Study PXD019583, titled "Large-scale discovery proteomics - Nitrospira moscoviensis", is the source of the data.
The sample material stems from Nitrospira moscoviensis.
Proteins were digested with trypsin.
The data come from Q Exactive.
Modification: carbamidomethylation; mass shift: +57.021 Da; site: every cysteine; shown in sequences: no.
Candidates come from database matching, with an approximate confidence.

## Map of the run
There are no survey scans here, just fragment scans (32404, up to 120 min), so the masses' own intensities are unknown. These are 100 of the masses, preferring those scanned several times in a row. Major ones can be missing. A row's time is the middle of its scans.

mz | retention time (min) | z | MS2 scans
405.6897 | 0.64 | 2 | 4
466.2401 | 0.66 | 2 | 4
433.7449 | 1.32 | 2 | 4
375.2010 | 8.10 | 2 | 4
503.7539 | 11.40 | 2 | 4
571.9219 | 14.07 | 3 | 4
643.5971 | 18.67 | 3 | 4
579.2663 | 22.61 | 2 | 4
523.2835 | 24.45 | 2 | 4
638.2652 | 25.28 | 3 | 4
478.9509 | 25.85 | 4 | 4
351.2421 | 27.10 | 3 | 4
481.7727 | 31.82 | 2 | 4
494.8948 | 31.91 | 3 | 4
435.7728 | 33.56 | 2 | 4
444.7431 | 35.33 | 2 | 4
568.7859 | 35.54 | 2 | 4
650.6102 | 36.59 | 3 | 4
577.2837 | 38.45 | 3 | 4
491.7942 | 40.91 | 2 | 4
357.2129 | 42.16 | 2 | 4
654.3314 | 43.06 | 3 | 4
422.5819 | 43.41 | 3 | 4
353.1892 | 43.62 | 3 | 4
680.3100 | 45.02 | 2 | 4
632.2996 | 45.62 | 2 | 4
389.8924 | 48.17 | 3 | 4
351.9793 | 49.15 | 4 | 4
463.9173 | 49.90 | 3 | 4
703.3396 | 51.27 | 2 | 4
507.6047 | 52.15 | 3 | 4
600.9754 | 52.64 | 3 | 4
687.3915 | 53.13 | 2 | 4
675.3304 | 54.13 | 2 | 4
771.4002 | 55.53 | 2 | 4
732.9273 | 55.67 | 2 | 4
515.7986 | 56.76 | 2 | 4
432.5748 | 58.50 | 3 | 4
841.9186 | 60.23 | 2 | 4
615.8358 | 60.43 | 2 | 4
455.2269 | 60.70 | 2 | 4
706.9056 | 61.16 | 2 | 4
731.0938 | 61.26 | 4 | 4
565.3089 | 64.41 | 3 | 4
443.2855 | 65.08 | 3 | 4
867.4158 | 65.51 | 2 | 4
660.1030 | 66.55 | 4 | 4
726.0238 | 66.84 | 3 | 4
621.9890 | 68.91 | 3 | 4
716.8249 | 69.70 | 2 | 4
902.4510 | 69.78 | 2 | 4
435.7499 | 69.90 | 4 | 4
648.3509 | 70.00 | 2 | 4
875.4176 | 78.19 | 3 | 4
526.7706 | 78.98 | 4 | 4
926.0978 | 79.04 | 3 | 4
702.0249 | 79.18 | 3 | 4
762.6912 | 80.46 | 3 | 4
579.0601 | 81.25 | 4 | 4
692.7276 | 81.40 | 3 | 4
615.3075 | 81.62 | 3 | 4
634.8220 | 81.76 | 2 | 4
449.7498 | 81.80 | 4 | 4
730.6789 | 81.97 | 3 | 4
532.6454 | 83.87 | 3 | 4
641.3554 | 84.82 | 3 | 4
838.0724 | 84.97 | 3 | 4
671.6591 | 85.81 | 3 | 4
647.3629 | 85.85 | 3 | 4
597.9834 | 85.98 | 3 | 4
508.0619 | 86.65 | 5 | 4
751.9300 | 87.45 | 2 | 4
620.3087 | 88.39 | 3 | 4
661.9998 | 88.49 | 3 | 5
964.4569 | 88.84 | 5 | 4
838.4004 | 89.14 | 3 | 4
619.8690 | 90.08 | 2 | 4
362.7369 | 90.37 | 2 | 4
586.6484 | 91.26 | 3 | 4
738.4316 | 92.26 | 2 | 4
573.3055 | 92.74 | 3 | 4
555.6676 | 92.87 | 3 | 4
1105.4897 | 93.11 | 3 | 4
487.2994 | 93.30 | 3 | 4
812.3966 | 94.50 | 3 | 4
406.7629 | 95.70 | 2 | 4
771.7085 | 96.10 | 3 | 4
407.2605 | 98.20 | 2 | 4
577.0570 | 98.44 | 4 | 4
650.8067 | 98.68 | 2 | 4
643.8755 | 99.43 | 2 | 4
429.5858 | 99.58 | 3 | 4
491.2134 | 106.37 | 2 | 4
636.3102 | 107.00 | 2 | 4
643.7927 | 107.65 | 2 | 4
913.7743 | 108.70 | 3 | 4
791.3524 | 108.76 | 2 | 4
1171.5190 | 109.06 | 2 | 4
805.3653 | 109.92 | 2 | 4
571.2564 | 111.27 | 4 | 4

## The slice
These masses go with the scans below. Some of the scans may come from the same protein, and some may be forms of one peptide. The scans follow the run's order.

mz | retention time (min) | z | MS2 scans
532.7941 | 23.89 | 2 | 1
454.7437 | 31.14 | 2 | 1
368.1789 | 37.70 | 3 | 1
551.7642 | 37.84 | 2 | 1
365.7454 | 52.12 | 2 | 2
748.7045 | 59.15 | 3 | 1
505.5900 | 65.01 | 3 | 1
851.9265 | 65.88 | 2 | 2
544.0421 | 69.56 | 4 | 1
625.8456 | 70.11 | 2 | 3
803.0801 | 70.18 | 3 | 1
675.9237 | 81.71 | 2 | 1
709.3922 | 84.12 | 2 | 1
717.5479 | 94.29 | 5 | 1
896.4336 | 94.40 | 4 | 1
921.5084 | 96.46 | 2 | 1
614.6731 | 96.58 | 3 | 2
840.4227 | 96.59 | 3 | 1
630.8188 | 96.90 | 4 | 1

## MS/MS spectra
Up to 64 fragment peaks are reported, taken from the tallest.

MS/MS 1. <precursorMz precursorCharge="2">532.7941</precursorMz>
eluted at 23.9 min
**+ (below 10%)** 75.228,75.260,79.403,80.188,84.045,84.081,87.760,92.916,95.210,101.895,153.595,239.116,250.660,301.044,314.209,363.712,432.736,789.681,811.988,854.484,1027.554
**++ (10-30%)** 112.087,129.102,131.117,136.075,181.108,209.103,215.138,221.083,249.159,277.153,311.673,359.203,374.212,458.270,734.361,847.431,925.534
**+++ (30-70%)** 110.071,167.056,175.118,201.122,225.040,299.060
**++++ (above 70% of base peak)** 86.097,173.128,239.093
Peak identities: {"y1": 175.118, "y4(2+)": 311.673, "y6(2+)": 432.736, "b2": 201.122, "b3": 314.209, "b6": 734.361, "y6-17": 847.431, "a2": 173.128, "imm E-18": 84.045, "imm L/I": 86.097, "imm R-17": 112.087, "imm Y": 136.075}
Call: SIIEQYRR
Estimated confidence: fairly confident
Lower-ranked matches: none

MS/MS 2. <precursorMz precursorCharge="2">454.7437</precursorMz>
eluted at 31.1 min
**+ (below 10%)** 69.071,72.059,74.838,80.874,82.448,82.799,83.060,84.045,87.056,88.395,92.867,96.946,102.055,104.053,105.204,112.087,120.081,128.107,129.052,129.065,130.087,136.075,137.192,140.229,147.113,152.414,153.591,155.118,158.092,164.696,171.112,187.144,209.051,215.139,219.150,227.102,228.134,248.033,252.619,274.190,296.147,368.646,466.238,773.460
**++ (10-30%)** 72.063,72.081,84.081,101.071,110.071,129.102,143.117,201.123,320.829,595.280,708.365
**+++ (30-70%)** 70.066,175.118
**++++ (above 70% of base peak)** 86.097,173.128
Peak identities: {"y1": 175.118, "y3": 466.238, "y4": 595.280, "y5": 708.365, "b2": 201.123, "y1-17": 158.092, "a2": 173.128, "imm E-18": 84.045, "imm L/I": 86.097, "imm Q": 101.071, "imm E": 102.055, "imm R-17": 112.087, "imm Y": 136.075}
Call: SIIEQYR
Estimated confidence: fairly confident
Lower-ranked matches: none

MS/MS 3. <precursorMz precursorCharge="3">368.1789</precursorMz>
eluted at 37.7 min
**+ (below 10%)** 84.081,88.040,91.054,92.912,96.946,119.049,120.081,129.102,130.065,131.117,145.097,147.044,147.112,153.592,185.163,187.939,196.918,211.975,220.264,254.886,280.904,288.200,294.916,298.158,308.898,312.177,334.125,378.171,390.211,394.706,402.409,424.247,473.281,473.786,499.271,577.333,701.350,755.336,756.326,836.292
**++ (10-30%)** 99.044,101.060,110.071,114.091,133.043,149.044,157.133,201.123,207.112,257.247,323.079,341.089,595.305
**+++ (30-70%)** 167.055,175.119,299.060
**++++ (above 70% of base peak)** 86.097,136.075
Peak identities: {"y1": 175.119, "y2": 312.177, "y4": 595.305, "y4(2+)": 298.158, "y5": 755.336, "y5(2+)": 378.171, "a2": 207.112, "imm L/I": 86.097, "imm H": 110.071, "imm C(cam)": 133.043, "imm Y": 136.075}
Call: YAICPWHR
Estimated confidence: confident
Lower-ranked matches: none

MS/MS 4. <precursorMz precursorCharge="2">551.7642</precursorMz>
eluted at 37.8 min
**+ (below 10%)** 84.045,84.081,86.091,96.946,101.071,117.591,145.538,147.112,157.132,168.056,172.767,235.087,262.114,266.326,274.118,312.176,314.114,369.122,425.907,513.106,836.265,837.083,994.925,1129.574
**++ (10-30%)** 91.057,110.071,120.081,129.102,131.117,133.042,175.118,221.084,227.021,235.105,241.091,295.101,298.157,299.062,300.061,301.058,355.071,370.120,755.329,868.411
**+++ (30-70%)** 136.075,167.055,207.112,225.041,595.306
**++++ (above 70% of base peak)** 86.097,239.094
Same neutral mass as scan 3, in a different charge state and at about the same time. The peaks in common include that scan's y1, y2, y4, y4(2+) and y5.
Peak identities: {"y1": 175.118, "y2": 312.176, "y4": 595.306, "y4(2+)": 298.157, "y5": 755.329, "y6": 868.411, "b2": 235.105, "a2": 207.112, "imm L/I": 86.097, "imm H": 110.071, "imm C(cam)": 133.042, "imm Y": 136.075}
Call: YAICPWHR
Estimated confidence: confident
Lower-ranked matches: none

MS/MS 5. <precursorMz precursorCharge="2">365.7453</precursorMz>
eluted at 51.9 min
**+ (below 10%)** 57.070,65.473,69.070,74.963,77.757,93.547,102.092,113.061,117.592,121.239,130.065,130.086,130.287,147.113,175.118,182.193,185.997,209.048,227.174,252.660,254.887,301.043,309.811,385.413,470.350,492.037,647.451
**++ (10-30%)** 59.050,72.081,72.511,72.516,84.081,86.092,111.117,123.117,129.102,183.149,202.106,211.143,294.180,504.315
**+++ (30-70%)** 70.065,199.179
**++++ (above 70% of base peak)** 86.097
Peak identities: none made
Call: no reliable match

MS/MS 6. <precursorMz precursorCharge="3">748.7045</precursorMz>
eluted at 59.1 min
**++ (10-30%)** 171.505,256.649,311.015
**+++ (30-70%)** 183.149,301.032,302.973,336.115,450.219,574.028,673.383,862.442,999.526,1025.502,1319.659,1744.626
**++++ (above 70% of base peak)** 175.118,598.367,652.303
Peak identities: {"y1": 175.118, "y5": 598.367, "y9": 999.526, "b6": 652.303, "b8": 862.442, "b9": 1025.502}
Call: ETQHGVPLYYGDATNPNVLR
Estimated confidence: fairly confident
Lower-ranked matches: none

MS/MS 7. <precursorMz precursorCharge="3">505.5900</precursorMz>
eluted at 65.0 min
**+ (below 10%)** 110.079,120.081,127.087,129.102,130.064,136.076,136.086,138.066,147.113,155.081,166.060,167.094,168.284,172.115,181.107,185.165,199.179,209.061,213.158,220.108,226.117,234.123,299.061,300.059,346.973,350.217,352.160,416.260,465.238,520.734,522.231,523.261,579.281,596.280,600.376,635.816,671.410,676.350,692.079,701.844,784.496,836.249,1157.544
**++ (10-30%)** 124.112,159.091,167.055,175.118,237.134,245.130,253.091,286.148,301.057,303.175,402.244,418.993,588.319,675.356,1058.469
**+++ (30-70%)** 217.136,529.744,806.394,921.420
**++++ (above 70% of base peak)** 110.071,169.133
Peak identities: {"y1": 175.118, "y2": 303.175, "y3": 402.244, "y4": 588.319, "y5": 675.356, "y6": 806.394, "y7": 921.420, "y8": 1058.469, "y8(2+)": 529.744, "y9": 1157.544, "y9(2+)": 579.281, "y10(2+)": 635.816, "b2": 245.130, "y2-17": 286.148, "y8-18(2+)": 520.734, "a2": 217.136, "int LV-28": 185.165, "int LV": 213.158, "int VH": 237.134, "int HD": 253.091, "int LVH": 350.217, "int VHD": 352.160, "imm H": 110.071, "imm W": 159.091}
Call: LMLVHDMSWVQR
Estimated confidence: confident
Lower-ranked matches: none

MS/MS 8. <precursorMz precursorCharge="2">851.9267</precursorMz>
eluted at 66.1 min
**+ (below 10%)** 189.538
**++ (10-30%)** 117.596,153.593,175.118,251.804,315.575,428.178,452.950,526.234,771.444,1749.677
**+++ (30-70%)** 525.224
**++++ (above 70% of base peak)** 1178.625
Peak identities: {"y1": 175.118, "y8": 771.444, "y11": 1178.625, "b5": 525.224, "int PSQD": 428.178}
Call: PPSQDPFYAGLGQAVR
Estimated confidence: tentative
Lower-ranked matches: none

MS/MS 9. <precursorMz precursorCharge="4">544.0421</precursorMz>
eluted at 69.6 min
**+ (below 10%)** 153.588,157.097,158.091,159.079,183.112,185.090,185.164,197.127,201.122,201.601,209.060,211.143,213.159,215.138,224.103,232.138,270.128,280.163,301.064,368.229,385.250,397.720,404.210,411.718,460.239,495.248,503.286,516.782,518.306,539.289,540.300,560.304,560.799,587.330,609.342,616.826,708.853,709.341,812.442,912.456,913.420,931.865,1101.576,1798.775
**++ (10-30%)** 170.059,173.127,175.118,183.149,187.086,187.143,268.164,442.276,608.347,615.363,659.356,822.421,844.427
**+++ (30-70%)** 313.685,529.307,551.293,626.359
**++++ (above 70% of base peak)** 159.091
Peak identities: {"y1": 175.118, "y4": 442.276, "y5": 529.307, "y6": 626.359, "y6(2+)": 313.685, "y7": 812.442, "y14(3+)": 551.293, "b2": 215.138, "b4": 385.250, "b6": 659.356, "b7": 822.421, "b7(2+)": 411.718, "b8(2+)": 460.239, "b9(2+)": 516.782, "b10(2+)": 560.304, "y1-17": 158.091, "y3-17": 368.229, "y6-18": 608.347, "y6-17": 609.342, "y7-18(2+)": 397.720, "b2-18": 197.127, "b3-18": 268.164, "b10-18": 1101.576, "a2": 187.143, "int PS-28": 157.097, "int IS-28": 173.127, "int IS-18": 183.112, "int PI-28": 183.149, "int PS": 185.090, "int IS": 201.122, "int PI": 211.143, "int PISIE": 540.300, "imm W": 159.091}
Call: LTAVHHYPISIEWPSGPLR
Estimated confidence: confident
Lower-ranked matches: none

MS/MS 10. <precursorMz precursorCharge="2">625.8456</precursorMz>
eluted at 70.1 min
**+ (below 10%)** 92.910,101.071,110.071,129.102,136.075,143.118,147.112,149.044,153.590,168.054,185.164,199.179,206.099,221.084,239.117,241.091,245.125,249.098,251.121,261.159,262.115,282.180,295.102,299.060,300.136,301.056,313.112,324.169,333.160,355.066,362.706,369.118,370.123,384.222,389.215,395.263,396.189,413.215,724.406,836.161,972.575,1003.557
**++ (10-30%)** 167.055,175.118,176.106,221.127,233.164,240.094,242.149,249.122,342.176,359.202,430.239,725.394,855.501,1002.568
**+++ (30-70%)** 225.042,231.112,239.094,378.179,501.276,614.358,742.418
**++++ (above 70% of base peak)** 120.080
Peak identities: {"y1": 175.118, "y3": 359.202, "y4": 430.239, "y5": 501.276, "y6": 614.358, "y7": 742.418, "y8": 855.501, "y9": 1002.568, "b2": 249.122, "b3": 396.189, "y2-17": 245.125, "y3-17": 342.176, "y4-17": 413.215, "y7-18": 724.406, "y7-17": 725.394, "y7-18(2+)": 362.706, "b2-18": 231.112, "b3-18": 378.179, "a2": 221.127, "int FI-28": 233.164, "int IQ": 242.149, "int FI": 261.159, "int QIAA": 384.222, "int FIQ": 389.215, "imm Q": 101.071, "imm F": 120.080}
Call: FTFIQIAAPSR
Estimated confidence: confident
Lower-ranked matches: none

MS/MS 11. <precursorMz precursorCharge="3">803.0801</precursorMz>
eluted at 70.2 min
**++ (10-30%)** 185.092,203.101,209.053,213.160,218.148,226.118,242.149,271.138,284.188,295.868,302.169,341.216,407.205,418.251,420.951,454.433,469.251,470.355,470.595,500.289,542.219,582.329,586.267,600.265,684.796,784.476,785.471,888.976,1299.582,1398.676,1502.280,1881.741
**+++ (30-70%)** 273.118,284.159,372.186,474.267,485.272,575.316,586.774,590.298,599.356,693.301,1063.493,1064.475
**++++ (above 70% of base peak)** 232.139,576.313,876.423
Peak identities: {"y2": 232.139, "y13": 1398.676, "y17(2+)": 876.423, "b2": 203.101, "b3": 302.169, "b2-18": 185.092, "b3-18": 284.159, "int VLQ": 341.216, "int PQGAVH": 590.298}
Call: TTVLQLPQGAVHVSAVEMQADGR
Estimated confidence: fairly confident
Lower-ranked matches: none

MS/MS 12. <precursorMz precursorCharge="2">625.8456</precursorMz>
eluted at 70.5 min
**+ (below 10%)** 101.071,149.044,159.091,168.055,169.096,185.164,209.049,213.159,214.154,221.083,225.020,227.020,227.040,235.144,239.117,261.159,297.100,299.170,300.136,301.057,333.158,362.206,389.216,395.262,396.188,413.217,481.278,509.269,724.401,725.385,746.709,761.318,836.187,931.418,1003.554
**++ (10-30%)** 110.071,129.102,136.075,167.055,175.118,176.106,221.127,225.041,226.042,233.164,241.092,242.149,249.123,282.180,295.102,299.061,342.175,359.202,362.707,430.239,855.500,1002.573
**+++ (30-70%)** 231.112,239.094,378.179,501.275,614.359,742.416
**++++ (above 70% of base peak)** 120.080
The same precursor as scan 10 and at about the same time. Shared peaks include that scan's y1, y3, y4, y5, y6, y7, y8 and y9.
Peak identities: {"y1": 175.118, "y3": 359.202, "y4": 430.239, "y5": 501.275, "y6": 614.359, "y7": 742.416, "y8": 855.500, "y9": 1002.573, "b2": 249.123, "b3": 396.188, "b4": 509.269, "y3-17": 342.175, "y6-17(2+)": 299.170, "y7-18": 724.401, "y7-17": 725.385, "y7-18(2+)": 362.707, "b2-18": 231.112, "b3-18": 378.179, "a2": 221.127, "a4": 481.278, "int AP": 169.096, "int IQ-28": 214.154, "int FI-28": 233.164, "int IQ": 242.149, "int FI": 261.159, "int TFI": 362.206, "int FIQ": 389.216, "imm Q": 101.071, "imm F": 120.080}
Call: FTFIQIAAPSR
Estimated confidence: confident
Lower-ranked matches: none

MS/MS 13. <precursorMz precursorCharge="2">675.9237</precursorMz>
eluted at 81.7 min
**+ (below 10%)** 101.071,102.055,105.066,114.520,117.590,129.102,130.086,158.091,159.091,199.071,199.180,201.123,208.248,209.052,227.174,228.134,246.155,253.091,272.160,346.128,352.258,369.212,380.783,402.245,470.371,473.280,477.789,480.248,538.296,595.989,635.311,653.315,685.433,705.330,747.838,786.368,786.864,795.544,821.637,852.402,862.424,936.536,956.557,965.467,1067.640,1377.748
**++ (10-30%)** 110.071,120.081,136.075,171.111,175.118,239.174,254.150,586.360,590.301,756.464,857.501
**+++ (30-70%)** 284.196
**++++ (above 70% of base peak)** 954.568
Peak identities: {"y1": 175.118, "y3": 402.245, "y4": 473.280, "y5": 586.360, "y6": 685.433, "y7": 756.464, "y8": 857.501, "y9": 954.568, "y9(2+)": 477.789, "y10": 1067.640, "b2": 171.111, "b3": 284.196, "y1-17": 158.091, "int IL-28": 199.180, "int IL": 227.174, "int QV": 228.134, "int TAV-18": 254.150, "int TAV": 272.160, "int PTAV": 369.212, "imm Q": 101.071}
Call: LGILPTAVLAQVR
Estimated confidence: confident
Lower-ranked matches: none

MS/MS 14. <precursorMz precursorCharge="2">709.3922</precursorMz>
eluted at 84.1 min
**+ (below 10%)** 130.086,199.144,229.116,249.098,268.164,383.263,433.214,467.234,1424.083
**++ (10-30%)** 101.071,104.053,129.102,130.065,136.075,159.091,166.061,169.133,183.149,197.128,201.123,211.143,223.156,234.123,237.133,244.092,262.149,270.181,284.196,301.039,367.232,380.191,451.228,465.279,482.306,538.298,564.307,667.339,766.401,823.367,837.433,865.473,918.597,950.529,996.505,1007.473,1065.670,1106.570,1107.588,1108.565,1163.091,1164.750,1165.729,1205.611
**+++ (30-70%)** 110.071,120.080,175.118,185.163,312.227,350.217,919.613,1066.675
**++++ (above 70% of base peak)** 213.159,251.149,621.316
Peak identities: {"y1": 175.118, "y5": 621.316, "y7": 823.367, "y10": 1106.570, "b2": 213.159, "b3": 312.227, "a2": 185.163, "int VVA": 270.181, "int VAI": 284.196, "int LVVA": 383.263, "imm M": 104.053, "imm F": 120.080}
Call: VLVVAISDPFMAR
Estimated confidence: fairly confident
Lower-ranked matches: none
Likely also present: LHVFPILLPPLR (2+, m/z 707.95): b2 251.149, b3 350.217, y4 482.306, y9 1065.670, y10 1164.750

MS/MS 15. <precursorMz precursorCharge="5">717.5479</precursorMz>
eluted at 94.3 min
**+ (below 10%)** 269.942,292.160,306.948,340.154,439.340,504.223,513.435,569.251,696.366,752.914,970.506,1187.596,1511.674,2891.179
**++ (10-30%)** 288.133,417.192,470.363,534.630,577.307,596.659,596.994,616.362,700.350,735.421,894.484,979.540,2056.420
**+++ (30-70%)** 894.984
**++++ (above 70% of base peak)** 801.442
Peak identities: {"y10(2+)": 616.362, "y11(2+)": 696.366, "y12(2+)": 752.914, "y13(2+)": 801.442, "y13(3+)": 534.630, "y14(2+)": 894.484, "y14(3+)": 596.659, "y16(2+)": 979.540, "y14(3+) isotope": 596.994, "y14(2+) isotope": 894.984}
Call: AEEETGYYYGFANEGLWPLCHLAHVRPVFR picked at isotope +2
Estimated confidence: tentative
Lower-ranked matches: none

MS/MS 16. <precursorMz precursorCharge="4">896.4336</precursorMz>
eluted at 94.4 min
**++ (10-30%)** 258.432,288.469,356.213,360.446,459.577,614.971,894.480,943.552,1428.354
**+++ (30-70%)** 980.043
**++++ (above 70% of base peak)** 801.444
Peak identities: {"y13(2+)": 801.444, "y14(2+)": 894.480}
Call: AEEETGYYYGFANEGLWPLCHLAHVRPVFR picked at isotope +1
Estimated confidence: tentative
Lower-ranked matches: none

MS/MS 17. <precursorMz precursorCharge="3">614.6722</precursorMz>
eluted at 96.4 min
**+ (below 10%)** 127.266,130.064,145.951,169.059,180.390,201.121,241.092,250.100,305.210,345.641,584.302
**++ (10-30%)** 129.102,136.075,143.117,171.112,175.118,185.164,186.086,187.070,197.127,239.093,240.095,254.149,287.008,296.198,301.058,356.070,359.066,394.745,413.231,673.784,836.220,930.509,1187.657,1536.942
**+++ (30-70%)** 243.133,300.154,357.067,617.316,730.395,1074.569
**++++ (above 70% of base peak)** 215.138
Peak identities: {"y1": 175.118, "y3": 413.231, "y5": 617.316, "y6": 730.395, "y8": 930.509, "y10": 1074.569, "y11": 1187.657, "b2": 243.133, "y5-18(2+)": 300.154, "a2": 215.138, "int GL-28": 143.117, "int EG-18": 169.059, "int GL": 171.112, "int EG": 187.070, "int SI": 201.121}
Call: EILEGLLGSSILGFHTR
Estimated confidence: confident
Lower-ranked matches: none

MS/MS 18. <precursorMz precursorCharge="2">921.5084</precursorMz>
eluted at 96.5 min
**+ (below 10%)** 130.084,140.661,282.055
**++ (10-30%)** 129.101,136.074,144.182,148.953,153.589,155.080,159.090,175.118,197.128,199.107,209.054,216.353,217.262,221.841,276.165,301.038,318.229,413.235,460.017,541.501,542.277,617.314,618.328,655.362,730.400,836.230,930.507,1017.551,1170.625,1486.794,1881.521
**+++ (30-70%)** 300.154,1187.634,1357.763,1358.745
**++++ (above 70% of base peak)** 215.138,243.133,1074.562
The same neutral mass as scan 17, at another charge and at about the same time. Recurring here: scan 17's b2, y1, y5, y6, y8, y10 and y11.
Peak identities: {"y1": 175.118, "y2": 276.165, "y5": 617.314, "y6": 730.400, "y8": 930.507, "y9": 1017.551, "y10": 1074.562, "y11": 1187.634, "y13": 1357.763, "y14": 1486.794, "b2": 243.133, "b5": 542.277, "b6": 655.362, "y11-17": 1170.625, "a2": 215.138, "int LEG": 300.154, "int ILEG": 413.235}
Call: EILEGLLGSSILGFHTR
Estimated confidence: confident
Lower-ranked matches: none

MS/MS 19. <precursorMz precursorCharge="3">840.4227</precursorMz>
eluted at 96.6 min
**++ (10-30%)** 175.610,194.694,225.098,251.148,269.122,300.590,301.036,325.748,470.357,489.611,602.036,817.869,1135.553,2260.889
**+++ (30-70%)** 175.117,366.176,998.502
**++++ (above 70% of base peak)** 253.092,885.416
Peak identities: {"y1": 175.117, "y7": 885.416, "y8": 998.502, "y9": 1135.553, "b2": 253.092, "b3": 366.176, "a2": 225.098, "int HL": 251.148}
Call: DHLANATIITFWHIPWPNSER picked at isotope +1
Estimated confidence: fairly confident
Lower-ranked matches: none

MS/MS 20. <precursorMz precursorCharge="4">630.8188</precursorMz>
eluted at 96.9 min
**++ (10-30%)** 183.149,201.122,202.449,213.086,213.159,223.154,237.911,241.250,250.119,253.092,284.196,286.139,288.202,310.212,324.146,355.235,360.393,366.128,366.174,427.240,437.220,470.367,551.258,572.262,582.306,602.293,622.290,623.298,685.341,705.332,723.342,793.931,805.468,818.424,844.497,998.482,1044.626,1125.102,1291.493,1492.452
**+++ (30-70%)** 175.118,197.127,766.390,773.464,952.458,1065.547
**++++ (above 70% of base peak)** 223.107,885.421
Peak identities: {"y1": 175.118, "y5": 602.293, "y7": 885.421, "b2": 253.092, "b3": 366.174, "b4": 437.220, "b5": 551.258, "b6": 622.290, "b7": 723.342, "b7-18": 705.332, "b8-18": 818.424, "int TFWH": 572.262, "b6 isotope": 623.298}
Call: DHLANATIITFWHIPWPNSER picked at isotope +2
Estimated confidence: fairly confident
Lower-ranked matches: none

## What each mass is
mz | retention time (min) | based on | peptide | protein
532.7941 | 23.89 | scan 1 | SIIEQYRR | Alpha,alpha-trehalose-phosphate synthase (UDP-forming) (A0A0K2GE99)
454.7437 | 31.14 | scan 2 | SIIEQYR | Alpha,alpha-trehalose-phosphate synthase (UDP-forming) (A0A0K2GE99)
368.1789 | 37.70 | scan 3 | YAICPWHR | Alpha,alpha-trehalose-phosphate synthase (UDP-forming) (A0A0K2GE99)
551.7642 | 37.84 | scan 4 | YAICPWHR | Alpha,alpha-trehalose-phosphate synthase (UDP-forming) (A0A0K2GE99)
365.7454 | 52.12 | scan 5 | unknown | -
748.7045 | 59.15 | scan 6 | ETQHGVPLYYGDATNPNVLR | Putative Glutathione-regulated potassium-efflux system (A0A0K2GJ47)
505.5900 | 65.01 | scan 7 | LMLVHDMSWVQR | Alpha,alpha-trehalose-phosphate synthase (UDP-forming) (A0A0K2GE99)
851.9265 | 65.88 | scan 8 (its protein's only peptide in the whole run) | PPSQDPFYAGLGQAVR (uncertain) | Putative ATP synthase F0, subunit I (A0A0K2GIW8), if the peptide is right (rests on one peptide)
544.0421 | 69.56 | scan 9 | LTAVHHYPISIEWPSGPLR | Alpha,alpha-trehalose-phosphate synthase (UDP-forming) (A0A0K2GE99)
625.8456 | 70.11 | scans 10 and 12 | FTFIQIAAPSR | Alpha,alpha-trehalose-phosphate synthase (UDP-forming) (A0A0K2GE99)
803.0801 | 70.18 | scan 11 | TTVLQLPQGAVHVSAVEMQADGR | Alpha,alpha-trehalose-phosphate synthase (UDP-forming) (A0A0K2GE99)
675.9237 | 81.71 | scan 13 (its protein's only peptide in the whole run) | LGILPTAVLAQVR | Type II toxin-antitoxin system PemK/MazF family toxin (A0A0K2GER0) (rests on one peptide)
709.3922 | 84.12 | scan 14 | VLVVAISDPFMAR | Putative Glutathione-regulated potassium-efflux system (A0A0K2GJ47)
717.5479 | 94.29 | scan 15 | AEEETGYYYGFANEGLWPLCHLAHVRPVFR picked at isotope +2 (uncertain) | Alpha,alpha-trehalose-phosphate synthase (UDP-forming) (A0A0K2GE99), if the peptide is right
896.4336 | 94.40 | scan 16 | AEEETGYYYGFANEGLWPLCHLAHVRPVFR picked at isotope +1 (uncertain) | Alpha,alpha-trehalose-phosphate synthase (UDP-forming) (A0A0K2GE99), if the peptide is right
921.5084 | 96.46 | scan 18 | EILEGLLGSSILGFHTR | Alpha,alpha-trehalose-phosphate synthase (UDP-forming) (A0A0K2GE99)
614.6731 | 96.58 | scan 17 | EILEGLLGSSILGFHTR | Alpha,alpha-trehalose-phosphate synthase (UDP-forming) (A0A0K2GE99)
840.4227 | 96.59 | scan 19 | DHLANATIITFWHIPWPNSER picked at isotope +1 | Alpha,alpha-trehalose-phosphate synthase (UDP-forming) (A0A0K2GE99)
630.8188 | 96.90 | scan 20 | DHLANATIITFWHIPWPNSER picked at isotope +2 | Alpha,alpha-trehalose-phosphate synthase (UDP-forming) (A0A0K2GE99)

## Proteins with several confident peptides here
- Scans 1, 2, 3, 4, 7, 9, 10, 11, 12, 17, 18, 19 and 20: 9 peptides of Alpha,alpha-trehalose-phosphate synthase (UDP-forming) (NITMOv2_2494, A0A0K2GE99). These scans cover residues 114-136, 141-152, 412-457, 488-506 and 564-582 of its 749 residues. Scans 15 and 16 may belong here too.
- Scans 6 and 14: 2 peptides of Putative Glutathione-regulated potassium-efflux system (NITMOv2_4520, A0A0K2GJ47). These scans cover residues 453-472 and 481-493 of its 666 residues.